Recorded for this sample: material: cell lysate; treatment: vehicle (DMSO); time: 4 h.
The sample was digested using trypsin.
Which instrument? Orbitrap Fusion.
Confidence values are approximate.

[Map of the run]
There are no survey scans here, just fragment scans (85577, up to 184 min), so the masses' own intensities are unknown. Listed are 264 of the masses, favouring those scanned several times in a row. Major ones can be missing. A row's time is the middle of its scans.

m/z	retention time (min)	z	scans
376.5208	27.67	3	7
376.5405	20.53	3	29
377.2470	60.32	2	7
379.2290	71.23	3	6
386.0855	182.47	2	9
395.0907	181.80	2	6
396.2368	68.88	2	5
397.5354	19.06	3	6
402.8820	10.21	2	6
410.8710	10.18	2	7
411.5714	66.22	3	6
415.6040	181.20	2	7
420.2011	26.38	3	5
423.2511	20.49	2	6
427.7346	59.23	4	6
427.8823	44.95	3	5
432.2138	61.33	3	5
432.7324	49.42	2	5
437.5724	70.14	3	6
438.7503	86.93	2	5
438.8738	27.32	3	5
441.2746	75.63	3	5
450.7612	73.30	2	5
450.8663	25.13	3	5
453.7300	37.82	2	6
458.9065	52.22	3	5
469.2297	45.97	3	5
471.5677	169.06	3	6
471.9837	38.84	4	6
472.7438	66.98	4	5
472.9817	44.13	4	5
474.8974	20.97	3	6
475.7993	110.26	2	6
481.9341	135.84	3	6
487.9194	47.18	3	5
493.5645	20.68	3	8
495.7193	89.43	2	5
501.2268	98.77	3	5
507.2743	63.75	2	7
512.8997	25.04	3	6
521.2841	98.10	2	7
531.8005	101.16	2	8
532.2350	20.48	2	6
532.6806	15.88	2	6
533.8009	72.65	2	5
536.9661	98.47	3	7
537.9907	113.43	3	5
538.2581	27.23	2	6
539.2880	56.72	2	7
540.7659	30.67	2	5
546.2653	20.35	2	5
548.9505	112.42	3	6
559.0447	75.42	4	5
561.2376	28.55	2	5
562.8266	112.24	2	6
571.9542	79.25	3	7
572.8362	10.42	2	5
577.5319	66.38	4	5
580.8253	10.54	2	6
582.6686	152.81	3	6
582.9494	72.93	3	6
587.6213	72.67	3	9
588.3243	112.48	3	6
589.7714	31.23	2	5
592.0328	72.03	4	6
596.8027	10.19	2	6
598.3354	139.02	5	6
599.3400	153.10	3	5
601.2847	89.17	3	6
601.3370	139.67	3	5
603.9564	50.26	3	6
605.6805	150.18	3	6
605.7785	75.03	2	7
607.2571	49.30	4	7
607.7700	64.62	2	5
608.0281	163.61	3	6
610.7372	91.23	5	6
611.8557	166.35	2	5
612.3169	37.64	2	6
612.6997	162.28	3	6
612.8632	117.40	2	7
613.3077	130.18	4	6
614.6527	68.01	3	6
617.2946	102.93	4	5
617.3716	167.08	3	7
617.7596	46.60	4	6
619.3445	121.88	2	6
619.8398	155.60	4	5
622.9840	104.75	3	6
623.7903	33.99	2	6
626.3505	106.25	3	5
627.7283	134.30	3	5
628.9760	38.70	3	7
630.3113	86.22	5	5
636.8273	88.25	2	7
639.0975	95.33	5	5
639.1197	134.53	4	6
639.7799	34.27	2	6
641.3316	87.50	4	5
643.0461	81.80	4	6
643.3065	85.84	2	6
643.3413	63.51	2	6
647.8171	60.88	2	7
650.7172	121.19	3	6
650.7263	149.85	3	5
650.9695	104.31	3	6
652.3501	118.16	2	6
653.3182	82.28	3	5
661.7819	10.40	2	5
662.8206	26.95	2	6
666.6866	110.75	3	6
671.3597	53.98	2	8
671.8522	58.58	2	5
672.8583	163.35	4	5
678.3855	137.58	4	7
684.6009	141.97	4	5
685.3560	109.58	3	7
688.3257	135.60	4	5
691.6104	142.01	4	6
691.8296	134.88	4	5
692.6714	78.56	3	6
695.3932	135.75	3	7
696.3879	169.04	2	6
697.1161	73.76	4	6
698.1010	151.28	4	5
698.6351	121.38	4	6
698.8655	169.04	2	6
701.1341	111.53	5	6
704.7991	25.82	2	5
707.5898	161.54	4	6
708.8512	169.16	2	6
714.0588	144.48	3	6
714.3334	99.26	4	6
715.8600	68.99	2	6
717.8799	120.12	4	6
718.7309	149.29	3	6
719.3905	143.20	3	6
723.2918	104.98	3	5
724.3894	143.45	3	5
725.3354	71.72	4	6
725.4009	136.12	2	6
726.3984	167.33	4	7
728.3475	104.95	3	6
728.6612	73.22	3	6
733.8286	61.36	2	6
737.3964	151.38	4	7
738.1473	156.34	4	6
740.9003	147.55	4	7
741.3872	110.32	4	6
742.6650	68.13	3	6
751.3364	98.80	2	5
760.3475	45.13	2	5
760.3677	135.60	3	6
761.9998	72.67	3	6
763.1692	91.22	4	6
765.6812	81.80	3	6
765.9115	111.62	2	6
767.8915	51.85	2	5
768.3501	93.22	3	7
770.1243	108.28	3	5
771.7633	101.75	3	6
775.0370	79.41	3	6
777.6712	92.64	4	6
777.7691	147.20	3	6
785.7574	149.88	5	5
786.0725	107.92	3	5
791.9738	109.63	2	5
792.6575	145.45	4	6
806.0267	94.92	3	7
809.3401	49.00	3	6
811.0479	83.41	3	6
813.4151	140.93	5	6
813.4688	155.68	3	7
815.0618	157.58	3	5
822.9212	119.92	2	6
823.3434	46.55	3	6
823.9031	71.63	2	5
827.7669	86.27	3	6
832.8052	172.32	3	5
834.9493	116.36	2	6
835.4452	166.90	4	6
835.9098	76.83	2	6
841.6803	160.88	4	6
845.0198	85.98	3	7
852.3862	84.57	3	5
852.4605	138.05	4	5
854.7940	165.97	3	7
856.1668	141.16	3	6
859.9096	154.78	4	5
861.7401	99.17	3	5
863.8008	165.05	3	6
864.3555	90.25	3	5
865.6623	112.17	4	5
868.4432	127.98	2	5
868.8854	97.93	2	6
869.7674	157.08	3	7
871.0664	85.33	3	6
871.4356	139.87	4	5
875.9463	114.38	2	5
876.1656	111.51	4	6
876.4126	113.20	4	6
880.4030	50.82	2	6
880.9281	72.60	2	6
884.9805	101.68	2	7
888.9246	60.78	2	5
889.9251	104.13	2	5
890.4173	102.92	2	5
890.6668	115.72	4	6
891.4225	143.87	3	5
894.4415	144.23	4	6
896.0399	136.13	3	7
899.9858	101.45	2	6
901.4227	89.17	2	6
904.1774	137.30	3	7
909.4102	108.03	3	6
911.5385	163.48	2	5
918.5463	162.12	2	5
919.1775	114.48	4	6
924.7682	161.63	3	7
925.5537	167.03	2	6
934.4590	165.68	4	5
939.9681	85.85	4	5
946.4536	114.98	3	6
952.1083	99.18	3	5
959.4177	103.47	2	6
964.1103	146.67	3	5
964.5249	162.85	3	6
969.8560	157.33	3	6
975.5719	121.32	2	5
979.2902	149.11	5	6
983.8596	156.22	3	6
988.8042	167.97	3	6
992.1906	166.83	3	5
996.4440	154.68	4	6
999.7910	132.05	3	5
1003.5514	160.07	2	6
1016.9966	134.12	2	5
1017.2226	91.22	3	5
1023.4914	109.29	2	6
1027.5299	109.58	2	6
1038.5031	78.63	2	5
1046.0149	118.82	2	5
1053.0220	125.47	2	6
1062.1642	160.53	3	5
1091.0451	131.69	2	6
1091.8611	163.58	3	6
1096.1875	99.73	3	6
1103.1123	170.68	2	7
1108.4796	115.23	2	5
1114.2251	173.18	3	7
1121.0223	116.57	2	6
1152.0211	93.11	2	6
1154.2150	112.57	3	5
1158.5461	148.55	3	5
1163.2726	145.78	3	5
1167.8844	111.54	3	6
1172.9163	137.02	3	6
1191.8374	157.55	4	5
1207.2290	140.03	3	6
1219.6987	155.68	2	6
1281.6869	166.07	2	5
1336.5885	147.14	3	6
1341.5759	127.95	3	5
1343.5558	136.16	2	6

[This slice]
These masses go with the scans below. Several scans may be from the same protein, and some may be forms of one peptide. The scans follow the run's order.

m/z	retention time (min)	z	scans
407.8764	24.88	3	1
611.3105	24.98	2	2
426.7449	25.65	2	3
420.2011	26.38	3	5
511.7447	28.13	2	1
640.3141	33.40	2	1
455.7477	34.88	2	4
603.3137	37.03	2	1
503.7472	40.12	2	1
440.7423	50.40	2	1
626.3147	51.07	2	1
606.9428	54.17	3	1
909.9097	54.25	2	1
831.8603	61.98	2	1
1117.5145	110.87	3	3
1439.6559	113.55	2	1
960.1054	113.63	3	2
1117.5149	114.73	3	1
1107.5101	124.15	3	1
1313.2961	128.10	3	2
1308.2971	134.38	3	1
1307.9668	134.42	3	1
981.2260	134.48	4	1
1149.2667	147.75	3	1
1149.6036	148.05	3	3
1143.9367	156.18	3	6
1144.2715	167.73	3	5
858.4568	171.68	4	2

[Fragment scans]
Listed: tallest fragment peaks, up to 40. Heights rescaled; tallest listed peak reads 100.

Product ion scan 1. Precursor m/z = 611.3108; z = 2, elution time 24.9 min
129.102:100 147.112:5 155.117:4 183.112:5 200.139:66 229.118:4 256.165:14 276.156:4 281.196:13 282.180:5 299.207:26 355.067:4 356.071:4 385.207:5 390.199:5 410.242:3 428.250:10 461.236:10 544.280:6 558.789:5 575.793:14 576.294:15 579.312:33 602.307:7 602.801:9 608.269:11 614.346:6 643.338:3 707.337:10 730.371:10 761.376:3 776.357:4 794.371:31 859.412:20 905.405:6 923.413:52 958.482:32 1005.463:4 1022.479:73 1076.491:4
Proposed sequence: AKVESVM(ox)ANEK
Confidence: 0.99
Source protein: Pyruvate:ferredoxin (Flavodoxin) oxidoreductase (nifJ, A0ABV1D9L2, Enterocloster hominis)
Ions assigned: 129.102 = y1-18 | 147.112 = y1 | 183.112 = b2-17 | 200.139 = b2 | 229.118 = int VE | 276.156 = y2 | 281.196 = b3-18 | 282.180 = b3-17 | 299.207 = b3 | 390.199 = y3 | 410.242 = b4-18 | 428.250 = b4 | 461.236 = y4 | 575.793 = y10^2+ | 576.294 = y10^2+ isotope | 579.312 = precursor-64^2+ | 602.307 = precursor-18^2+ | 602.801 = precursor-17^2+ | 608.269 = y5 | 614.346 = b6 | 643.338 = y6-64 | 707.337 = y6 | 730.371 = y7-64 | 761.376 = b7 | 776.357 = y7-18 | 794.371 = y7 | 859.412 = y8-64 | 905.405 = y8-18 | 923.413 = y8 | 958.482 = y9-64 | 1005.463 = y9-17 | 1022.479 = y9

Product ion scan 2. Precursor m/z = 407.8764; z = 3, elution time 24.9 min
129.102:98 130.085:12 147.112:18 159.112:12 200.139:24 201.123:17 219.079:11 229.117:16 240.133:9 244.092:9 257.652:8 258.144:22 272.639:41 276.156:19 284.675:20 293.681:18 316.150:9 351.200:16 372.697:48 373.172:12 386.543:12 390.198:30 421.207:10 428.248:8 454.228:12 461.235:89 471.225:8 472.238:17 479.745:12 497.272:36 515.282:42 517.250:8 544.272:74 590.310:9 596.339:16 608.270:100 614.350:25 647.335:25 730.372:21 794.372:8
Same neutral mass as scan 1, in a different charge state and at about the same time. Shared peaks include scan 1's b4, b6, y1, y2, y3, y4, y5 and y7.
Proposed sequence: AKVESVM(ox)ANEK
Confidence: 0.99
Source protein: Pyruvate:ferredoxin (Flavodoxin) oxidoreductase (nifJ, A0ABV1D9L2, Enterocloster hominis)
Ions assigned: 129.102 = y1-18 | 130.085 = y1-17 | 147.112 = y1 | 200.139 = b2 | 201.123 = int VE-28 | 219.079 = int M(ox)A | 229.117 = int VE | 244.092 = int NE | 258.144 = b5^2+ | 276.156 = y2 | 316.150 = int VES | 373.172 = y3-17 | 386.543 = precursor-64^3+ | 390.198 = y3 | 428.248 = b4 | 461.235 = y4 | 497.272 = b5-18 | 515.282 = b5 | 544.272 = y5-64 | 596.339 = b6-18 | 608.270 = y5 | 614.350 = b6 | 730.372 = y7-64 | 794.372 = y7

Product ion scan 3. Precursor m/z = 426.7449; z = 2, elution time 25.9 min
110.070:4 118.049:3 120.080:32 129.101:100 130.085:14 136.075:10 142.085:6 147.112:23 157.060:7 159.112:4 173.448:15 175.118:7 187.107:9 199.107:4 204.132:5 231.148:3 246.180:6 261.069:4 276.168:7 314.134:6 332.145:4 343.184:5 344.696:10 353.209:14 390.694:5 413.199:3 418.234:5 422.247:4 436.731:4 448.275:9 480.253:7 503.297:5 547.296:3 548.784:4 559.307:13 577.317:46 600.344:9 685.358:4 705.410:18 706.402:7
Proposed sequence: FKETTVK
Confidence: 0.99
Source protein: Pyruvate:ferredoxin (Flavodoxin) oxidoreductase (nifJ, A0ABV1D9L2, Enterocloster hominis)
Ions assigned: 120.080 = imm(F) | 129.101 = y1-18 | 130.085 = y1-17 | 147.112 = y1 | 246.180 = y2 | 276.168 = b2 | 314.134 = int ETT-18 | 332.145 = int ETT | 344.696 = y6-17^2+ | 353.209 = y6^2+ | 418.234 = precursor-17^2+ | 448.275 = y4 | 559.307 = y5-18 | 577.317 = y5 | 705.410 = y6

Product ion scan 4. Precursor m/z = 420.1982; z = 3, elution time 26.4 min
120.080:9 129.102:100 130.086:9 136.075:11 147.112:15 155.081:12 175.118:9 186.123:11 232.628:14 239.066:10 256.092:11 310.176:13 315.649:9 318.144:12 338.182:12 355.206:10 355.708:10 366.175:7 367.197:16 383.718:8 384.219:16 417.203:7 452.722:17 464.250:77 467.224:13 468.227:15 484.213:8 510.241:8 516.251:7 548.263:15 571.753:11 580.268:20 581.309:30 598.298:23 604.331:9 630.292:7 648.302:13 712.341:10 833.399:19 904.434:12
Proposed sequence: VKDM(ox)TGM(ox)PGYK
Confidence: 0.99
Source protein: Pyruvate:ferredoxin (Flavodoxin) oxidoreductase (nifJ, A0ABV1D9L2, Enterocloster hominis)
Ions assigned: 129.102 = y1-18 | 130.086 = y1-17 | 136.075 = imm(Y) | 147.112 = y1 | 232.628 = y4^2+ | 310.176 = y2 | 315.649 = b6-18^2+ | 318.144 = int PGY | 367.197 = y3 | 464.250 = y4 | 630.292 = b6-18 | 648.302 = b6

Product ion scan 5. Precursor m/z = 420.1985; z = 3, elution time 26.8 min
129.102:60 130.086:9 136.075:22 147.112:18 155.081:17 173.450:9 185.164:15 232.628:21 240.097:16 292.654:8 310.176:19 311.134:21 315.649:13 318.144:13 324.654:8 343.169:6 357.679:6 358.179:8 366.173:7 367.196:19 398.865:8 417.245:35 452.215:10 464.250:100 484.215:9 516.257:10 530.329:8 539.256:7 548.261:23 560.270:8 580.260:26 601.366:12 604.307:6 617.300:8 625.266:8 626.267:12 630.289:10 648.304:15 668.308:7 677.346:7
The same precursor as scan 4 and at about the same time. Shared peaks include that scan's b6, y1, y2, y3, y4 and y4^2+.
Proposed sequence: VKDM(ox)TGM(ox)PGYK
Confidence: 0.99
Source protein: Pyruvate:ferredoxin (Flavodoxin) oxidoreductase (nifJ, A0ABV1D9L2, Enterocloster hominis)
Ions assigned: 129.102 = y1-18 | 130.086 = y1-17 | 136.075 = imm(Y) | 147.112 = y1 | 155.081 = int PG | 232.628 = y4^2+ | 310.176 = y2 | 315.649 = b6-18^2+ | 318.144 = int PGY | 324.654 = b6^2+ | 367.196 = y3 | 398.865 = precursor-64^3+ | 464.250 = y4 | 548.261 = y10-64^2+ | 580.260 = y10^2+ | 604.307 = y6-64 | 630.289 = b6-18 | 648.304 = b6 | 668.308 = y6

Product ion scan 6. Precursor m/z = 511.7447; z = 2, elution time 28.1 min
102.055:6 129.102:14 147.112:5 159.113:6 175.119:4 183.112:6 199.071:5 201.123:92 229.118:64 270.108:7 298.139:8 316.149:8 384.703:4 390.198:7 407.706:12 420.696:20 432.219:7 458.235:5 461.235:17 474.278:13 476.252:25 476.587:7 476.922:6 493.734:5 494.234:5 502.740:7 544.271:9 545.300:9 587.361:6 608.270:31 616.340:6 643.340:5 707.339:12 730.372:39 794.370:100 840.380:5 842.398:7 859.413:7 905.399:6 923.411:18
Relative to scan 1, the neutral mass is about 199.13 Da lighter. The peaks in common include that scan's y1, y3, y4, y5, y6, y7 and y8. Moved by the same mass: scan 1's b4 to 229.118 (b2 here).
Proposed sequence: VESVM(ox)ANEK
Confidence: 0.99
Source protein: Pyruvate:ferredoxin (Flavodoxin) oxidoreductase (nifJ, A0ABV1D9L2, Enterocloster hominis)
Ions assigned: 102.055 = imm(E) | 129.102 = y1-18 | 147.112 = y1 | 201.123 = a2 | 229.118 = b2 | 298.139 = b3-18 | 316.149 = b3 | 390.198 = y3 | 461.235 = y4 | 502.740 = precursor-18^2+ | 544.271 = y5-64 | 608.270 = y5 | 643.340 = y6-64 | 707.339 = y6 | 730.372 = y7-64 | 794.370 = y7 | 859.413 = y8-64 | 905.399 = y8-18 | 923.411 = y8

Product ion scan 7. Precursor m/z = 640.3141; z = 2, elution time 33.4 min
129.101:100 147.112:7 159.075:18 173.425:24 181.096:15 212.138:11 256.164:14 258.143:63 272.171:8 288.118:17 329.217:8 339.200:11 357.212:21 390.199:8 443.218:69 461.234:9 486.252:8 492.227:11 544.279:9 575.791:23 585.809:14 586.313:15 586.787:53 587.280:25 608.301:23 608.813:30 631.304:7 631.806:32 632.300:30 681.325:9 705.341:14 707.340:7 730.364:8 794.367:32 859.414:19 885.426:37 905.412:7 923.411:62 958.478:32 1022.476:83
Compared with scan 2, the neutral mass is about 58.01 Da heavier. The peaks in common include that scan's y1, y3, y4 and y7. Moved by the same mass: scan 2's b2 to 258.143, b4 to 486.252.
Proposed sequence: AK(cm)VESVM(ox)ANEK
Confidence: 0.60
Next best: anything else, 0.40
Source protein: Pyruvate:ferredoxin (Flavodoxin) oxidoreductase (nifJ, A0ABV1D9L2, Enterocloster hominis), if the peptide is right
Ions assigned: 129.101 = y1-18 | 147.112 = y1 | 258.143 = b2 | 329.217 = a3 | 339.200 = b3-18 | 357.212 = b3 | 390.199 = y3 | 443.218 = y4-18 | 461.234 = y4 | 486.252 = b4 | 631.304 = precursor-18^2+ | 631.806 = precursor-17^2+ | 707.340 = y6 | 794.367 = y7 | 859.414 = y8-64 | 923.411 = y8 | 958.478 = y9-64 | 1022.476 = y9

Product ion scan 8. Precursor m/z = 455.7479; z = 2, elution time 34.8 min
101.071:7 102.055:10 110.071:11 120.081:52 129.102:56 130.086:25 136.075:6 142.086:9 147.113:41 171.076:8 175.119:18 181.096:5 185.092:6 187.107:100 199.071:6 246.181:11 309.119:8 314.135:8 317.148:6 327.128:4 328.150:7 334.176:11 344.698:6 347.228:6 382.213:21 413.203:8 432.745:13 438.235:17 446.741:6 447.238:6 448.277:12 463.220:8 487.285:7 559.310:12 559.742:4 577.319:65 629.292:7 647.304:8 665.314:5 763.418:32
Relative to scan 3, the neutral mass is about 58.01 Da heavier. The peaks in common include scan 3's y1, y2, y4 and y5. Moved by the same mass, divided by the ion's charge: scan 3's b2 to 334.176, y6 to 763.418, y6^2+ to 382.213.
Proposed sequence: FK(cm)ETTVK
Confidence: 0.75
Next best: anything else, 0.25
Source protein: Pyruvate:ferredoxin (Flavodoxin) oxidoreductase (nifJ, A0ABV1D9L2, Enterocloster hominis), if the peptide is right
Ions assigned: 102.055 = imm(E) | 120.081 = imm(F) | 129.102 = y1-18 | 130.086 = y1-17 | 147.113 = y1 | 246.181 = y2 | 317.148 = b2-17 | 334.176 = b2 | 347.228 = y3 | 382.213 = y6^2+ | 446.741 = precursor-18^2+ | 447.238 = precursor-17^2+ | 448.277 = y4 | 463.220 = b3 | 559.310 = y5-18 | 577.319 = y5 | 647.304 = b5-18 | 665.314 = b5 | 763.418 = y6

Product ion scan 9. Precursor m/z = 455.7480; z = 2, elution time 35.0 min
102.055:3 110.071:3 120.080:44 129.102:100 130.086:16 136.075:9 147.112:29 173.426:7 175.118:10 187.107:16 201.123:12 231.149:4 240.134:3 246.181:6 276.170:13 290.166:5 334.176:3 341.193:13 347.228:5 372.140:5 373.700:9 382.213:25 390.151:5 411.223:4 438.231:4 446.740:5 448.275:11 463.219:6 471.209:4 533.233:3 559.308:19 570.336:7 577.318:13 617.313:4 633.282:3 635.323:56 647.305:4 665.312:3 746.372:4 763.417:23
Relative to scan 3, this peptide measures about 58.01 Da heavier. Recurring here: scan 3's y1, y2, y4 and y5. Moved by the same mass, divided by the ion's charge: that scan's b2 to 334.176, y6 to 763.417, y6^2+ to 382.213.
Proposed sequence: FK(cm)ETTVK
Confidence: 0.65
Next best: anything else, 0.35
Source protein: Pyruvate:ferredoxin (Flavodoxin) oxidoreductase (nifJ, A0ABV1D9L2, Enterocloster hominis), if the peptide is right
Ions assigned: 102.055 = imm(E) | 120.080 = imm(F) | 129.102 = y1-18 | 130.086 = y1-17 | 147.112 = y1 | 201.123 = int TV | 246.181 = y2 | 334.176 = b2 | 347.228 = y3 | 373.700 = y6-17^2+ | 382.213 = y6^2+ | 446.740 = precursor-18^2+ | 448.275 = y4 | 463.219 = b3 | 559.308 = y5-18 | 577.318 = y5 | 647.305 = b5-18 | 665.312 = b5 | 746.372 = b6-18 | 763.417 = y6

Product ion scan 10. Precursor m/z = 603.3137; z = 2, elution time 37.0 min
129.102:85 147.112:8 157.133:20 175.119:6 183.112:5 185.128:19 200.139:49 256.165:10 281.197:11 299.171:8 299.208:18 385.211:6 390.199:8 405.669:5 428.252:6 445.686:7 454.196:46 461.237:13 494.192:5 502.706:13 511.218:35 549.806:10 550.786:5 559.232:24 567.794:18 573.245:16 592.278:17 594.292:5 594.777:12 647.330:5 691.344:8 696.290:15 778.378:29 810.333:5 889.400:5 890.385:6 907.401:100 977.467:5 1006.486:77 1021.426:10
Relative to scan 1, the neutral mass is about 15.99 Da lighter. The peaks in common include scan 1's b2, b3, b4, y1, y3 and y4. Shifted by that mass, divided by the ion's charge: that scan's y5 to 592.278, y6 to 691.344, y7 to 778.378, y9 to 1006.486, y10^2+ to 567.794.
Proposed sequence: AKVESVMANEK
Confidence: 0.99
Source protein: Pyruvate:ferredoxin (Flavodoxin) oxidoreductase (nifJ, A0ABV1D9L2, Enterocloster hominis)
Ions assigned: 129.102 = y1-18 | 147.112 = y1 | 183.112 = b2-17 | 200.139 = b2 | 281.197 = b3-18 | 299.208 = b3 | 390.199 = y3 | 428.252 = b4 | 461.237 = y4 | 567.794 = y10^2+ | 592.278 = y5 | 691.344 = y6 | 778.378 = y7 | 889.400 = y8-18 | 890.385 = y8-17 | 1006.486 = y9

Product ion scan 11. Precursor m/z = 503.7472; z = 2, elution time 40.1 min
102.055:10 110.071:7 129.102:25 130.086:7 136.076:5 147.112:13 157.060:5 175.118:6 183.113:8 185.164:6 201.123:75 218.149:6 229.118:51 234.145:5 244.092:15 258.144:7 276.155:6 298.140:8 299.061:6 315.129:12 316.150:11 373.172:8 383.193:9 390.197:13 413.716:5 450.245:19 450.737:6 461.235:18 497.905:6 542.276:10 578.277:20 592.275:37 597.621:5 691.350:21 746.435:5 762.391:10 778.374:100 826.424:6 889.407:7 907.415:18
Against scan 6, the neutral mass is about 16.00 Da lighter. Shared peaks include that scan's b2, b3, y1, y3 and y4. Moved by the same mass: scan 6's y5 to 592.275, y7 to 778.374, y8 to 907.415.
Proposed sequence: VESVMANEK
Confidence: 0.99
Source protein: Pyruvate:ferredoxin (Flavodoxin) oxidoreductase (nifJ, A0ABV1D9L2, Enterocloster hominis)
Ions assigned: 102.055 = imm(E) | 129.102 = y1-18 | 130.086 = y1-17 | 147.112 = y1 | 201.123 = a2 | 229.118 = b2 | 244.092 = int NE | 258.144 = y2-18 | 276.155 = y2 | 298.140 = b3-18 | 315.129 = int ANE | 316.150 = b3 | 373.172 = y3-17 | 390.197 = y3 | 461.235 = y4 | 592.275 = y5 | 778.374 = y7 | 889.407 = y8-18 | 907.415 = y8

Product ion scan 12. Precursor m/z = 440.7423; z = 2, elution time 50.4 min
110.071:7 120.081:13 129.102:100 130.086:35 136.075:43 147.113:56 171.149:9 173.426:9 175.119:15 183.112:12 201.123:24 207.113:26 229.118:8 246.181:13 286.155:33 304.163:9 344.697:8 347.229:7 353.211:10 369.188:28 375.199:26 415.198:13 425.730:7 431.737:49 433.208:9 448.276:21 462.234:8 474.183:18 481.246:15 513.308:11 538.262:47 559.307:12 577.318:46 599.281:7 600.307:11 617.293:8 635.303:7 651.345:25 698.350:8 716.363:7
Relative to scan 3, the neutral mass is about 27.99 Da heavier. The peaks in common include scan 3's y1, y2, y4, y5 and y6^2+. Moved by the same mass: scan 3's b2 to 304.163.
Proposed sequence: (fo)-FKETTVK
Confidence: 0.85
Next best: anything else, 0.15
Source protein: Pyruvate:ferredoxin (Flavodoxin) oxidoreductase (nifJ, A0ABV1D9L2, Enterocloster hominis)
Ions assigned: 120.081 = imm(F) | 129.102 = y1-18 | 130.086 = y1-17 | 147.113 = y1 | 183.112 = int TV-18 | 201.123 = int TV | 246.181 = y2 | 286.155 = b2-18 | 304.163 = b2 | 344.697 = y6-17^2+ | 347.229 = y3 | 353.211 = y6^2+ | 415.198 = b3-18 | 431.737 = precursor-18^2+ | 433.208 = b3 | 448.276 = y4 | 559.307 = y5-18 | 577.318 = y5 | 617.293 = b5-18 | 635.303 = b5 | 716.363 = b6-18

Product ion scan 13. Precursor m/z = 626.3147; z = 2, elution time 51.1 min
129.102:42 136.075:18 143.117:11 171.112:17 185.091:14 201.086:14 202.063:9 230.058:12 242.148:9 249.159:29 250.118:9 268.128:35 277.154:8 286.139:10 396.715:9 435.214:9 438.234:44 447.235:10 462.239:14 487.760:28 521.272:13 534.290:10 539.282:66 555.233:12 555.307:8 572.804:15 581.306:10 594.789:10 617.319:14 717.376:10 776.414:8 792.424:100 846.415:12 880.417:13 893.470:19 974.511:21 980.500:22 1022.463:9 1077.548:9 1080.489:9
Proposed sequence: SSPSTPYTVNAK
Confidence: 0.80
Next best: anything else, 0.20
Source protein: Pyruvate:ferredoxin (Flavodoxin) oxidoreductase (nifJ, A0ABV1D9L2, Enterocloster hominis), if the peptide is right
Ions assigned: 129.102 = y1-18 | 136.075 = imm(Y) | 185.091 = int SP | 268.128 = int PST-18 | 286.139 = int PST | 396.715 = y7^2+ | 438.234 = y8-18^2+ | 447.235 = y8^2+ | 539.282 = y10^2+ | 792.424 = y7 | 893.470 = y8 | 980.500 = y9 | 1077.548 = y10

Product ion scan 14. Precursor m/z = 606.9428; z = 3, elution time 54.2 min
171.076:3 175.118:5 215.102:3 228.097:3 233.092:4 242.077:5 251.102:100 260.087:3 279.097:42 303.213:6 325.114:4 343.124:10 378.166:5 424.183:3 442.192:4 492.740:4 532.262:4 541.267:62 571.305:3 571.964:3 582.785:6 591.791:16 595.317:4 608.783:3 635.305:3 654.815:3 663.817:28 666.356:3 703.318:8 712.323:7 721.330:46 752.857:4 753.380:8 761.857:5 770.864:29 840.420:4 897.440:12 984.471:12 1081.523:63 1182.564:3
Proposed sequence: DYVDGSTPSGSSAYEKR
Confidence: 0.99
Source protein: Pyruvate:ferredoxin (Flavodoxin) oxidoreductase (nifJ, A0ABV1D9L2, Enterocloster hominis)
Ions assigned: 175.118 = y1 | 215.102 = int VD | 242.077 = int DGS-18 | 251.102 = a2 | 260.087 = int DGS | 279.097 = b2 | 303.213 = y2 | 378.166 = b3 | 492.740 = y9^2+ | 532.262 = y10-18^2+ | 541.267 = y10^2+ | 582.785 = y11-18^2+ | 591.791 = y11^2+ | 595.317 = y4 | 635.305 = y12^2+ | 654.815 = y13-18^2+ | 663.817 = y13^2+ | 666.356 = y5 | 712.323 = y14-18^2+ | 721.330 = y14^2+ | 761.857 = y15-18^2+ | 770.864 = y15^2+ | 840.420 = y7 | 897.440 = y8 | 984.471 = y9 | 1081.523 = y10 | 1182.564 = y11

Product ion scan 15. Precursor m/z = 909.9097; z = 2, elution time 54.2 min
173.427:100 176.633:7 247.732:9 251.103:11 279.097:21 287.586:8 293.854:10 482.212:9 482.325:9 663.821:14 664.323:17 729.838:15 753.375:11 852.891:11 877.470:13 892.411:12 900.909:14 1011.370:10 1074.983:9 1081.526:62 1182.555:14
Same neutral mass as scan 14, in a different charge state and at about the same time. Shared peaks include scan 14's b2, y10, y11 and y13^2+.
Proposed sequence: DYVDGSTPSGSSAYEKR
Confidence: 0.90
Source protein: Pyruvate:ferredoxin (Flavodoxin) oxidoreductase (nifJ, A0ABV1D9L2, Enterocloster hominis)
Ions assigned: 251.103 = a2 | 279.097 = b2 | 663.821 = y13^2+ | 664.323 = y13^2+ isotope | 753.375 = y6 | 900.909 = precursor-18^2+ | 1081.526 = y10 | 1182.555 = y11

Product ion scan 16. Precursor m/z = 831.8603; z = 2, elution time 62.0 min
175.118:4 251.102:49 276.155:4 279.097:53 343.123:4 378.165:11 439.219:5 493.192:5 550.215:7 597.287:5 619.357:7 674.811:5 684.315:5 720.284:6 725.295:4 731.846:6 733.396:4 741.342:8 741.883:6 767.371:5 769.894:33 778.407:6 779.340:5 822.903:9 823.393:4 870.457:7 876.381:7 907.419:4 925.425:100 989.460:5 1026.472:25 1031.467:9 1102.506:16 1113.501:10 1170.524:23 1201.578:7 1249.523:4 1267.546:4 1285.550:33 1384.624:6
Relative to scan 15, the neutral mass is about 156.10 Da lighter. The peaks in common include scan 15's b2. Moved by the same mass: that scan's y6 to 597.287 (y5 here), y10 to 925.425 (y9 here), y11 to 1026.472 (y10 here).
Proposed sequence: DYVDGSTPSGSSAYEK
Confidence: 0.99
Source protein: Pyruvate:ferredoxin (Flavodoxin) oxidoreductase (nifJ, A0ABV1D9L2, Enterocloster hominis)
Ions assigned: 251.102 = a2 | 276.155 = y2 | 279.097 = b2 | 378.165 = b3 | 439.219 = y3 | 493.192 = b4 | 550.215 = b5 | 597.287 = y5 | 684.315 = y6 | 720.284 = b7-18 | 741.342 = y7 | 907.419 = y9-18 | 925.425 = y9 | 1026.472 = y10 | 1113.501 = y11 | 1170.524 = y12 | 1267.546 = y13-18 | 1285.550 = y13 | 1384.624 = y14

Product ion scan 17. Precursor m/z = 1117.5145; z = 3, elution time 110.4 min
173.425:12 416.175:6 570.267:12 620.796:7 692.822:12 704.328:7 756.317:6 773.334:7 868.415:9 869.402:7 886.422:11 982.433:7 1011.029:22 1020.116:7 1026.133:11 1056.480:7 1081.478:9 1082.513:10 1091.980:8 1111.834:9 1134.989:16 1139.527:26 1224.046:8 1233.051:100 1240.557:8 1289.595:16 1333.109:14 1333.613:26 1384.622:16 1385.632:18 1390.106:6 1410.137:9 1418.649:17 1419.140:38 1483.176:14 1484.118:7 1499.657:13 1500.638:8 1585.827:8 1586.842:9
Proposed sequence: VSAQEGNSLPVSAFSDYVDGSTPSGSSAYEK(cm)R
Confidence: 0.35
Next best: anything else, 0.65
Source protein: Pyruvate:ferredoxin (Flavodoxin) oxidoreductase (nifJ, A0ABV1D9L2, Enterocloster hominis), if the peptide is right
Ions assigned: 416.175 = int SAQE | 570.267 = y10^2+ | 620.796 = y11^2+ | 692.822 = y13^2+ | 756.317 = b8-17 | 773.334 = b8 | 868.415 = b9-18 | 869.402 = b9-17 | 886.422 = b9 | 982.433 = y18^2+ | 1111.834 = precursor-17^3+ | 1134.989 = y21^2+ | 1139.527 = y10 | 1224.046 = y23-18^2+ | 1233.051 = y23^2+ | 1240.557 = y11 | 1289.595 = y24^2+ | 1333.109 = y25^2+ | 1333.613 = y25^2+ isotope | 1384.622 = y13 | 1385.632 = y13 isotope | 1410.137 = y27-17^2+ | 1418.649 = y27^2+ | 1419.140 = y27^2+ isotope | 1483.176 = y28^2+ | 1499.657 = y14

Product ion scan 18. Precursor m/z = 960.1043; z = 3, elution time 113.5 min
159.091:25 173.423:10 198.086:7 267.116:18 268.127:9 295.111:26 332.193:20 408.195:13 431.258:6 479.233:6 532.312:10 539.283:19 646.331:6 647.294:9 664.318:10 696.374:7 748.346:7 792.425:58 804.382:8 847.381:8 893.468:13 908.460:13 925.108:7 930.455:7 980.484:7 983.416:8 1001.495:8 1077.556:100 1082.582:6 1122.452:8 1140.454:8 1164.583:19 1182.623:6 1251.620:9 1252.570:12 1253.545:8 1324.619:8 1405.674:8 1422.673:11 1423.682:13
Proposed sequence: MYIANATGC[+58.0055]SSIWGNSSPSTPYTVNAK
Confidence: 0.90
Source protein: Pyruvate:ferredoxin (Flavodoxin) oxidoreductase (nifJ, A0ABV1D9L2, Enterocloster hominis)
Ions assigned: 159.091 = imm(W) | 267.116 = a2 | 295.111 = b2 | 332.193 = y3 | 408.195 = b3 | 431.258 = y4 | 479.233 = b4 | 532.312 = y5 | 539.283 = y10^2+ | 647.294 = b6-17 | 664.318 = b6 | 748.346 = b7-17 | 792.425 = y7 | 804.382 = b8-18 | 893.468 = y8 | 1077.556 = y10 | 1164.583 = y11 | 1251.620 = y12 | 1405.674 = y14-17 | 1422.673 = y14 | 1423.682 = y14 isotope

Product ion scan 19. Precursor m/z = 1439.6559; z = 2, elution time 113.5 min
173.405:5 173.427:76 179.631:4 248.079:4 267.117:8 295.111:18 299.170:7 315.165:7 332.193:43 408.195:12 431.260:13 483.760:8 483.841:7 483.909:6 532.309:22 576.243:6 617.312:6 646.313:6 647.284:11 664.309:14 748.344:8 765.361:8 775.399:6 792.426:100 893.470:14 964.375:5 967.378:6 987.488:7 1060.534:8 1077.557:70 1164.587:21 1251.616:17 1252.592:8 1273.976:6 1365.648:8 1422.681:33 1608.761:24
Same neutral mass as scan 18, in a different charge state and at about the same time. Shared peaks include scan 18's y4, y5, y7, y8, y10, y11, y12 and y14.
Proposed sequence: MYIANATGC[+58.0055]SSIWGNSSPSTPYTVNAK
Confidence: 0.90
Source protein: Pyruvate:ferredoxin (Flavodoxin) oxidoreductase (nifJ, A0ABV1D9L2, Enterocloster hominis)
Ions assigned: 267.117 = a2 | 295.111 = b2 | 299.170 = int IAN | 315.165 = y3-17 | 332.193 = y3 | 408.195 = b3 | 431.260 = y4 | 532.309 = y5 | 576.243 = b5-17 | 647.284 = b6-17 | 664.309 = b6 | 765.361 = b7 | 775.399 = y7-17 | 792.426 = y7 | 893.470 = y8 | 1060.534 = y10-17 | 1077.557 = y10 | 1164.587 = y11 | 1251.616 = y12 | 1365.648 = y13 | 1422.681 = y14 | 1608.761 = y15

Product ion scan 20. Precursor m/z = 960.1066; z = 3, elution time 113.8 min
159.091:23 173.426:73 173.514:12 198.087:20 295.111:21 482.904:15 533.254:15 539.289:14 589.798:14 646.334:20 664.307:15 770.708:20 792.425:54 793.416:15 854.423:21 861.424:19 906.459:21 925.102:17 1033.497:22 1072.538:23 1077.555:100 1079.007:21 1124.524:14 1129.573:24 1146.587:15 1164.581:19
The same neutral mass as scan 19, in a different charge state and at about the same time. Shared peaks include scan 19's b2, b6, y7, y10 and y11.
Proposed sequence: MYIANATGC[+58.0055]SSIWGNSSPSTPYTVNAK
Confidence: 0.60
Next best: anything else, 0.40
Source protein: Pyruvate:ferredoxin (Flavodoxin) oxidoreductase (nifJ, A0ABV1D9L2, Enterocloster hominis), if the peptide is right
Ions assigned: 159.091 = imm(W) | 295.111 = b2 | 539.289 = y10^2+ | 664.307 = b6 | 792.425 = y7 | 861.424 = y16^2+ | 1077.555 = y10 | 1146.587 = y11-18 | 1164.581 = y11

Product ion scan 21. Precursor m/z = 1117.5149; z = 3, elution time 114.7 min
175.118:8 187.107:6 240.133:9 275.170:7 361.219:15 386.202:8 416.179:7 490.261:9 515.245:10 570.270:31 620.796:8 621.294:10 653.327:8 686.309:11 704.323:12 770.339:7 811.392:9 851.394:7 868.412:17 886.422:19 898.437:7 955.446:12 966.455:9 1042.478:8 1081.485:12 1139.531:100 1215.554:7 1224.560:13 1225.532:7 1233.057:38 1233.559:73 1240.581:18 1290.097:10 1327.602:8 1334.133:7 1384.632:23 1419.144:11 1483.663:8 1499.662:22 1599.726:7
Proposed sequence: VSAQEGNSLPVSAFSDYVDGSTPSGSSAYEK(cm)R
Confidence: 0.75
Next best: anything else, 0.25
Source protein: Pyruvate:ferredoxin (Flavodoxin) oxidoreductase (nifJ, A0ABV1D9L2, Enterocloster hominis), if the peptide is right
Ions assigned: 175.118 = y1 | 187.107 = b2 | 240.133 = b3-18 | 361.219 = y2 | 386.202 = b4 | 416.179 = int SAQE | 490.261 = y3 | 515.245 = b5 | 570.270 = y10^2+ | 620.796 = y11^2+ | 621.294 = y11^2+ isotope | 653.327 = y4 | 686.309 = b7 | 811.392 = y6 | 868.412 = b9-18 | 886.422 = b9 | 955.446 = y8 | 966.455 = b10-17 | 1042.478 = y9 | 1139.531 = y10 | 1233.057 = y23^2+ | 1233.559 = y23^2+ isotope | 1240.581 = y11 | 1327.602 = y12 | 1384.632 = y13 | 1499.662 = y14

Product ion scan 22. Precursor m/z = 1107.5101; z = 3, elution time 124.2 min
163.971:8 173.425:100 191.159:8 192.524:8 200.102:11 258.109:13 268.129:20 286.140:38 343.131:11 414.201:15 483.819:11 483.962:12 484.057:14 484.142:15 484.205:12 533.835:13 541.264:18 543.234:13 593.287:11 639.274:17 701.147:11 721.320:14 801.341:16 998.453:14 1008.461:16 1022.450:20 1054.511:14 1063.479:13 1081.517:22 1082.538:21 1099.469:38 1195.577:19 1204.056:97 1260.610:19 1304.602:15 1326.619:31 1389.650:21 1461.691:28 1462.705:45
Proposed sequence: (fo)-VSAQEGNSLPVSAFSDYVDGSTPSGSSAYEKR
Confidence: 0.35
Next best: anything else, 0.65
Source protein: Pyruvate:ferredoxin (Flavodoxin) oxidoreductase (nifJ, A0ABV1D9L2, Enterocloster hominis), if the peptide is right
Ions assigned: 268.129 = b3-18 | 286.140 = b3 | 414.201 = b4 | 541.264 = y10^2+ | 543.234 = b5 | 721.320 = y14^2+ | 801.341 = b8 | 1081.517 = y10 | 1204.056 = y23^2+ | 1260.610 = y24^2+ | 1326.619 = y13 | 1389.650 = y27^2+

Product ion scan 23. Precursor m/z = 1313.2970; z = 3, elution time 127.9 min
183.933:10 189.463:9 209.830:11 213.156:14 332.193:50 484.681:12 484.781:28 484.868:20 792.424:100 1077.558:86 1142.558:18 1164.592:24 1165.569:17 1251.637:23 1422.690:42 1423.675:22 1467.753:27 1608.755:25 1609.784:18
Compared with scan 19, this peptide measures about 1059.57 Da heavier. The peaks in common include that scan's y3, y7, y10, y11, y12, y14 and y15. Moved by the same mass: that scan's b3 to 1467.753 (b12 here).
Proposed sequence: LITQLFGDRM[+15.9949]YIANATGC[+58.0055]SSIWGNSSPSTPYTVNAK
Confidence: 0.60
Next best: anything else, 0.40
Source protein: Pyruvate:ferredoxin (Flavodoxin) oxidoreductase (nifJ, A0ABV1D9L2, Enterocloster hominis), if the peptide is right
Ions assigned: 332.193 = y3 | 792.424 = y7 | 1077.558 = y10 | 1164.592 = y11 | 1165.569 = b21^2+ | 1251.637 = y12 | 1422.690 = y14 | 1467.753 = b12 | 1608.755 = y15

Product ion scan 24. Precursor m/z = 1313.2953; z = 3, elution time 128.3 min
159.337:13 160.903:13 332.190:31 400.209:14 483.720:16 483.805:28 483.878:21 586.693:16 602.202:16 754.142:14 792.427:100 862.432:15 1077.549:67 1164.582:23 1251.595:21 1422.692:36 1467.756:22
Compared with scan 19, the neutral mass is about 1059.57 Da heavier. The peaks in common include that scan's y3, y7, y10 and y11. Shifted by that mass: that scan's b3 to 1467.756 (b12 here).
Proposed sequence: LITQLFGDRM[+15.9949]YIANATGC[+58.0055]SSIWGNSSPSTPYTVNAK
Confidence: 0.60
Next best: anything else, 0.40
Source protein: Pyruvate:ferredoxin (Flavodoxin) oxidoreductase (nifJ, A0ABV1D9L2, Enterocloster hominis), if the peptide is right
Ions assigned: 332.190 = y3 | 792.427 = y7 | 862.432 = b15^2+ | 1077.549 = y10 | 1164.582 = y11 | 1467.756 = b12

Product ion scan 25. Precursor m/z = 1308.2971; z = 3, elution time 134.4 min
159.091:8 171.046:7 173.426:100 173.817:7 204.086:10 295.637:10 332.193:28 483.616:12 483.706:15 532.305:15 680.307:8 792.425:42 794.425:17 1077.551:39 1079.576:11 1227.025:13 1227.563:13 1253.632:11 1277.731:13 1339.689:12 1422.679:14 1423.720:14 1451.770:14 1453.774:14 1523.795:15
Proposed sequence: LITQLFGDRMYIANATGC[+58.0055]SSIWGNSSPSTPYTVNAK at M+1
Confidence: 0.60
Next best: anything else, 0.40
Source protein: Pyruvate:ferredoxin (Flavodoxin) oxidoreductase (nifJ, A0ABV1D9L2, Enterocloster hominis), if the peptide is right
Ions assigned: 159.091 = imm(W) | 332.193 = y3 | 532.305 = y5 | 792.425 = y7 | 1077.551 = y10 | 1227.563 = y24-17^2+ | 1422.679 = y14 | 1451.770 = b12

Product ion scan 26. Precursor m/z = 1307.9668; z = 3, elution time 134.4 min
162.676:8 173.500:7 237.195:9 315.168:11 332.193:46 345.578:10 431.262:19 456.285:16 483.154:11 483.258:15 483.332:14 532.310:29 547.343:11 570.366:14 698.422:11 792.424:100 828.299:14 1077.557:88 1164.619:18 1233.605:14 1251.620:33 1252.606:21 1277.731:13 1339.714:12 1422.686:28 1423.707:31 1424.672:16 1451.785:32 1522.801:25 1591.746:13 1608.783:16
Relative to scan 19, the neutral mass is about 1043.58 Da heavier. Shared peaks include scan 19's y3, y4, y5, y7, y10, y12, y14 and y15. Moved by the same mass: scan 19's b3 to 1451.785 (b12 here).
Proposed sequence: LITQLFGDRMYIANATGC[+58.0055]SSIWGNSSPSTPYTVNAK
Confidence: 0.90
Source protein: Pyruvate:ferredoxin (Flavodoxin) oxidoreductase (nifJ, A0ABV1D9L2, Enterocloster hominis)
Ions assigned: 315.168 = y3-17 | 332.193 = y3 | 431.262 = y4 | 456.285 = b4 | 532.310 = y5 | 698.422 = b6-18 | 792.424 = y7 | 1077.557 = y10 | 1233.605 = y12-18 | 1251.620 = y12 | 1422.686 = y14 | 1451.785 = b12 | 1522.801 = b13 | 1591.746 = y15-17 | 1608.783 = y15

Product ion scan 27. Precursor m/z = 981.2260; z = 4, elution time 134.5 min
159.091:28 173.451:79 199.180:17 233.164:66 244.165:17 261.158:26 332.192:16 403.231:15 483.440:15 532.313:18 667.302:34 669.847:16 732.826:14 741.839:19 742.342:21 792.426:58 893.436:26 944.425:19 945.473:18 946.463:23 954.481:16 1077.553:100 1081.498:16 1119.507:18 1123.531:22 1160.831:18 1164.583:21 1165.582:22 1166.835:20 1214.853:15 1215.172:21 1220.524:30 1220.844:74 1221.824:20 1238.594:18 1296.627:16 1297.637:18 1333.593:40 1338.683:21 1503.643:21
The same neutral mass as scan 26, in a different charge state and at about the same time. Shared peaks include that scan's y3, y5, y7 and y10.
Proposed sequence: LITQLFGDRMYIANATGC[+58.0055]SSIWGNSSPSTPYTVNAK
Confidence: 0.60
Next best: anything else, 0.40
Source protein: Pyruvate:ferredoxin (Flavodoxin) oxidoreductase (nifJ, A0ABV1D9L2, Enterocloster hominis), if the peptide is right
Ions assigned: 159.091 = imm(W) | 199.180 = a2 | 332.192 = y3 | 532.313 = y5 | 669.847 = b11^2+ | 792.426 = y7 | 1077.553 = y10 | 1164.583 = y11 | 1165.582 = y11 isotope | 1338.683 = b11

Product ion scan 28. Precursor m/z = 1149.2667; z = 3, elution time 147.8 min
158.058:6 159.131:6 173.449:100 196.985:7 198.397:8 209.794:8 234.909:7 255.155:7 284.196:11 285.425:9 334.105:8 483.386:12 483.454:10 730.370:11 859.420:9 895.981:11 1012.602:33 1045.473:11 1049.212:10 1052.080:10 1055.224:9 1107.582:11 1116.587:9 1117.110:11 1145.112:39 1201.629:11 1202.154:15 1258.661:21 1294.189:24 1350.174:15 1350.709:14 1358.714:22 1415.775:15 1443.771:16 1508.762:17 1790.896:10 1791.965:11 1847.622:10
Proposed sequence: ALVM(ox)EGLEANLGEQAIFDFGQALPVKEEVLAK
Confidence: 0.90
Source protein: Pyruvate:ferredoxin (Flavodoxin) oxidoreductase (nifJ, A0ABV1D9L2, Enterocloster hominis)
Ions assigned: 284.196 = b3 | 334.105 = int M(ox)EG | 730.370 = b7 | 859.420 = b8 | 895.981 = y16^2+ | 1012.602 = y9 | 1052.080 = y19^2+ | 1107.582 = y20-18^2+ | 1116.587 = y20^2+ | 1145.112 = y21^2+ | 1201.629 = y22^2+ | 1258.661 = y23^2+ | 1294.189 = y24^2+ | 1350.174 = y25-17^2+ | 1358.714 = y25^2+ | 1443.771 = y27^2+ | 1508.762 = b28^2+

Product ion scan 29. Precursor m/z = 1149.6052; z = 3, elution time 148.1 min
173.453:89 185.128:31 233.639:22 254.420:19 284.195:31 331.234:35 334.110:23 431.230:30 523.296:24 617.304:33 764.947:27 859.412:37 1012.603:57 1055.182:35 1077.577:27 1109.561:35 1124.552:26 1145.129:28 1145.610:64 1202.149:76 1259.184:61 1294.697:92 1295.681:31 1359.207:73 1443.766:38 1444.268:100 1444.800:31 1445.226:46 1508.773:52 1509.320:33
Relative to scan 28, this peptide measures about 1.02 Da heavier. Recurring here: that scan's b3, b8 and y9. Shifted by that mass, divided by the ion's charge: scan 28's y21^2+ to 1145.610, y22^2+ to 1202.149, y23^2+ to 1259.184, y24^2+ to 1294.697, y25^2+ to 1359.207.
Proposed sequence: ALVM(ox)EGLEANLGEQ(deam)AIFDFGQALPVKEEVLAK
Confidence: 0.60
Next best: ALVM(ox)EGLEAN(deam)LGEQAIFDFGQALPVKEEVLAK, 0.15; ALVM(ox)EGLEANLGEQAIFDFGQ(deam)ALPVKEEVLAK, 0.10; anything else, 0.15
Source protein: Pyruvate:ferredoxin (Flavodoxin) oxidoreductase (nifJ, A0ABV1D9L2, Enterocloster hominis)
Ions assigned (top candidate): 185.128 = b2 | 284.195 = b3 | 331.234 = y3 | 334.110 = int M(ox)EG | 431.230 = b4 | 617.304 = b6 | 764.947 = y14^2+ | 859.412 = b8 | 1012.603 = y9 | 1145.610 = y21^2+ | 1202.149 = y22^2+ | 1259.184 = y23^2+ | 1294.697 = y24^2+ | 1359.207 = y25^2+ | 1444.268 = y27^2+ | 1508.773 = y28^2+

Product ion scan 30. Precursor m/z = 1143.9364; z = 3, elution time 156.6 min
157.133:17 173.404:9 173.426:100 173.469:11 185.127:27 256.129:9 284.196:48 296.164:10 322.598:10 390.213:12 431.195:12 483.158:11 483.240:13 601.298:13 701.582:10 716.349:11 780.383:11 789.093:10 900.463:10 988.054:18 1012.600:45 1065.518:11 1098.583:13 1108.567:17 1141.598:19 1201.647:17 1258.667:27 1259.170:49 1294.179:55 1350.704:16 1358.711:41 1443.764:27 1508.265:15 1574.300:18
Compared with scan 28, the neutral mass is about 15.99 Da lighter. Recurring here: that scan's b3, y9, y22^2+, y23^2+, y24^2+, y25^2+ and y27^2+.
Proposed sequence: ALVMEGLEANLGEQAIFDFGQALPVKEEVLAK
Confidence: 0.90
Source protein: Pyruvate:ferredoxin (Flavodoxin) oxidoreductase (nifJ, A0ABV1D9L2, Enterocloster hominis)
Ions assigned: 157.133 = a2 | 185.127 = b2 | 284.196 = b3 | 431.195 = int MEGL | 601.298 = b6 | 988.054 = y18^2+ | 1012.600 = y9 | 1141.598 = b11 | 1201.647 = y22^2+ | 1258.667 = y23^2+ | 1259.170 = y23^2+ isotope | 1294.179 = y24^2+ | 1358.711 = y25^2+ | 1443.764 = y27^2+ | 1508.265 = y28^2+

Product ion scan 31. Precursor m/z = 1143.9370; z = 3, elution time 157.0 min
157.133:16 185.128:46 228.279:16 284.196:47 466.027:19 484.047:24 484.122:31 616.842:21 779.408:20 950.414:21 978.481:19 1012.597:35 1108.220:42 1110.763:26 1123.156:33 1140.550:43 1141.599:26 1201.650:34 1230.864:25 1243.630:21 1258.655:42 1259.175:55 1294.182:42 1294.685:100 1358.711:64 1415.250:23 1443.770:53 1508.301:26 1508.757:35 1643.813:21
The same precursor as scan 30 and at about the same time. Recurring here: that scan's b3, b11, y9, y22^2+, y23^2+, y24^2+, y25^2+ and y27^2+.
Proposed sequence: ALVMEGLEANLGEQAIFDFGQALPVKEEVLAK
Confidence: 0.90
Source protein: Pyruvate:ferredoxin (Flavodoxin) oxidoreductase (nifJ, A0ABV1D9L2, Enterocloster hominis)
Ions assigned: 157.133 = a2 | 185.128 = b2 | 284.196 = b3 | 1012.597 = y9 | 1141.599 = b11 | 1201.650 = y22^2+ | 1258.655 = y23^2+ | 1294.182 = y24^2+ | 1294.685 = y24^2+ isotope | 1358.711 = y25^2+ | 1415.250 = y26^2+ | 1443.770 = y27^2+ | 1508.301 = y28^2+ | 1508.757 = b15-18

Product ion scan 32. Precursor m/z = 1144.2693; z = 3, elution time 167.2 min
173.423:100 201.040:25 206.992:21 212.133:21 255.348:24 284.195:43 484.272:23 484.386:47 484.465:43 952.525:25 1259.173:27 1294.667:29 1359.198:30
Proposed sequence: ALVMEGLEAN(deam)LGEQAIFDFGQALPVKEEVLAK
Confidence: 0.40
Next best: ALVMEGLEANLGEQAIFDFGQALPVKEEVLAK at M+1, 0.10; anything else, 0.50
Source protein: Pyruvate:ferredoxin (Flavodoxin) oxidoreductase (nifJ, A0ABV1D9L2, Enterocloster hominis), if the peptide is right
Ions assigned (top candidate): 284.195 = b3 | 952.525 = y17^2+ | 1294.667 = y24^2+ | 1359.198 = y25^2+

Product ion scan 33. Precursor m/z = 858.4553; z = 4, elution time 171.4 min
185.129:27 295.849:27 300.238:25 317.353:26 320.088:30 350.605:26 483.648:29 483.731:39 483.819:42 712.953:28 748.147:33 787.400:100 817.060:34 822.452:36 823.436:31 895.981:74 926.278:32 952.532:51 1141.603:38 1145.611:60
Proposed sequence: ALVMEGLEANLGEQAIFDFGQALPVKEEVLAK at M+1
Confidence: 0.60
Next best: anything else, 0.40
Source protein: Pyruvate:ferredoxin (Flavodoxin) oxidoreductase (nifJ, A0ABV1D9L2, Enterocloster hominis), if the peptide is right
Ions assigned: 185.129 = b2 | 822.452 = y15^2+ | 895.981 = y16^2+ | 952.532 = y17^2+ | 1141.603 = b11

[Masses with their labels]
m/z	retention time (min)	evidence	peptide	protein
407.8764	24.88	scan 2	AKVESVM(ox)ANEK	nifJ
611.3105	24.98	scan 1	AKVESVM(ox)ANEK	nifJ
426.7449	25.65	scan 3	FKETTVK	nifJ
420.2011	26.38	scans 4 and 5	VKDM(ox)TGM(ox)PGYK	nifJ
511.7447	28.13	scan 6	VESVM(ox)ANEK	nifJ
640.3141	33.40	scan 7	AK(cm)VESVM(ox)ANEK (uncertain)	nifJ, if the peptide is right
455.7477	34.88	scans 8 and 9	FK(cm)ETTVK (uncertain)	nifJ, if the peptide is right
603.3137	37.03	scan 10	AKVESVMANEK	nifJ
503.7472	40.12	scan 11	VESVMANEK	nifJ
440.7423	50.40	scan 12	(fo)-FKETTVK	nifJ
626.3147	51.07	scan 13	SSPSTPYTVNAK (uncertain)	nifJ, if the peptide is right
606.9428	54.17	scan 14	DYVDGSTPSGSSAYEKR	nifJ
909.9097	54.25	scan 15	DYVDGSTPSGSSAYEKR	nifJ
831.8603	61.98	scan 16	DYVDGSTPSGSSAYEK	nifJ
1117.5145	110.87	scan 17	VSAQEGNSLPVSAFSDYVDGSTPSGSSAYEK(cm)R (only a guess)	nifJ, if the peptide is right
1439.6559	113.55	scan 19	MYIANATGC[+58.0055]SSIWGNSSPSTPYTVNAK	nifJ
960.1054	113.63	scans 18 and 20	MYIANATGC[+58.0055]SSIWGNSSPSTPYTVNAK	nifJ
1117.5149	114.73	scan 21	VSAQEGNSLPVSAFSDYVDGSTPSGSSAYEK(cm)R (uncertain)	nifJ, if the peptide is right
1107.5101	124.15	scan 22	(fo)-VSAQEGNSLPVSAFSDYVDGSTPSGSSAYEKR (only a guess)	nifJ, if the peptide is right
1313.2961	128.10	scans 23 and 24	LITQLFGDRM[+15.9949]YIANATGC[+58.0055]SSIWGNSSPSTPYTVNAK (uncertain)	nifJ, if the peptide is right
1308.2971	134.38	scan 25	LITQLFGDRMYIANATGC[+58.0055]SSIWGNSSPSTPYTVNAK at M+1 (uncertain)	nifJ, if the peptide is right
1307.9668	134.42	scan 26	LITQLFGDRMYIANATGC[+58.0055]SSIWGNSSPSTPYTVNAK	nifJ
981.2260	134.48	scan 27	LITQLFGDRMYIANATGC[+58.0055]SSIWGNSSPSTPYTVNAK (uncertain)	nifJ, if the peptide is right
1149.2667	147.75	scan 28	ALVM(ox)EGLEANLGEQAIFDFGQALPVKEEVLAK	nifJ
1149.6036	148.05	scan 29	ALVM(ox)EGLEANLGEQ(deam)AIFDFGQALPVKEEVLAK (uncertain)	nifJ
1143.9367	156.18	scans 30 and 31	ALVMEGLEANLGEQAIFDFGQALPVKEEVLAK	nifJ
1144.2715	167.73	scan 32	ALVMEGLEAN(deam)LGEQAIFDFGQALPVKEEVLAK (only a guess)	nifJ, if the peptide is right
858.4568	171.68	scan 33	ALVMEGLEANLGEQAIFDFGQALPVKEEVLAK at M+1 (uncertain)	nifJ, if the peptide is right

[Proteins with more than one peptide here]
- Scans 1, 2, 3, 4, 5, 6, 10, 11, 12, 14, 15, 16, 18, 19, 26, 28, 29, 30 and 31: 9 peptides of Pyruvate:ferredoxin (Flavodoxin) oxidoreductase (nifJ, A0ABV1D9L2, Enterocloster hominis). These scans cover residues 664-680, 728-738, 766-804, 830-865 and 899-909 of its 936 residues. Scans 7, 8, 9, 13, 17, 20, 21, 22, 23, 24, 25, 27, 32 and 33 may belong here too.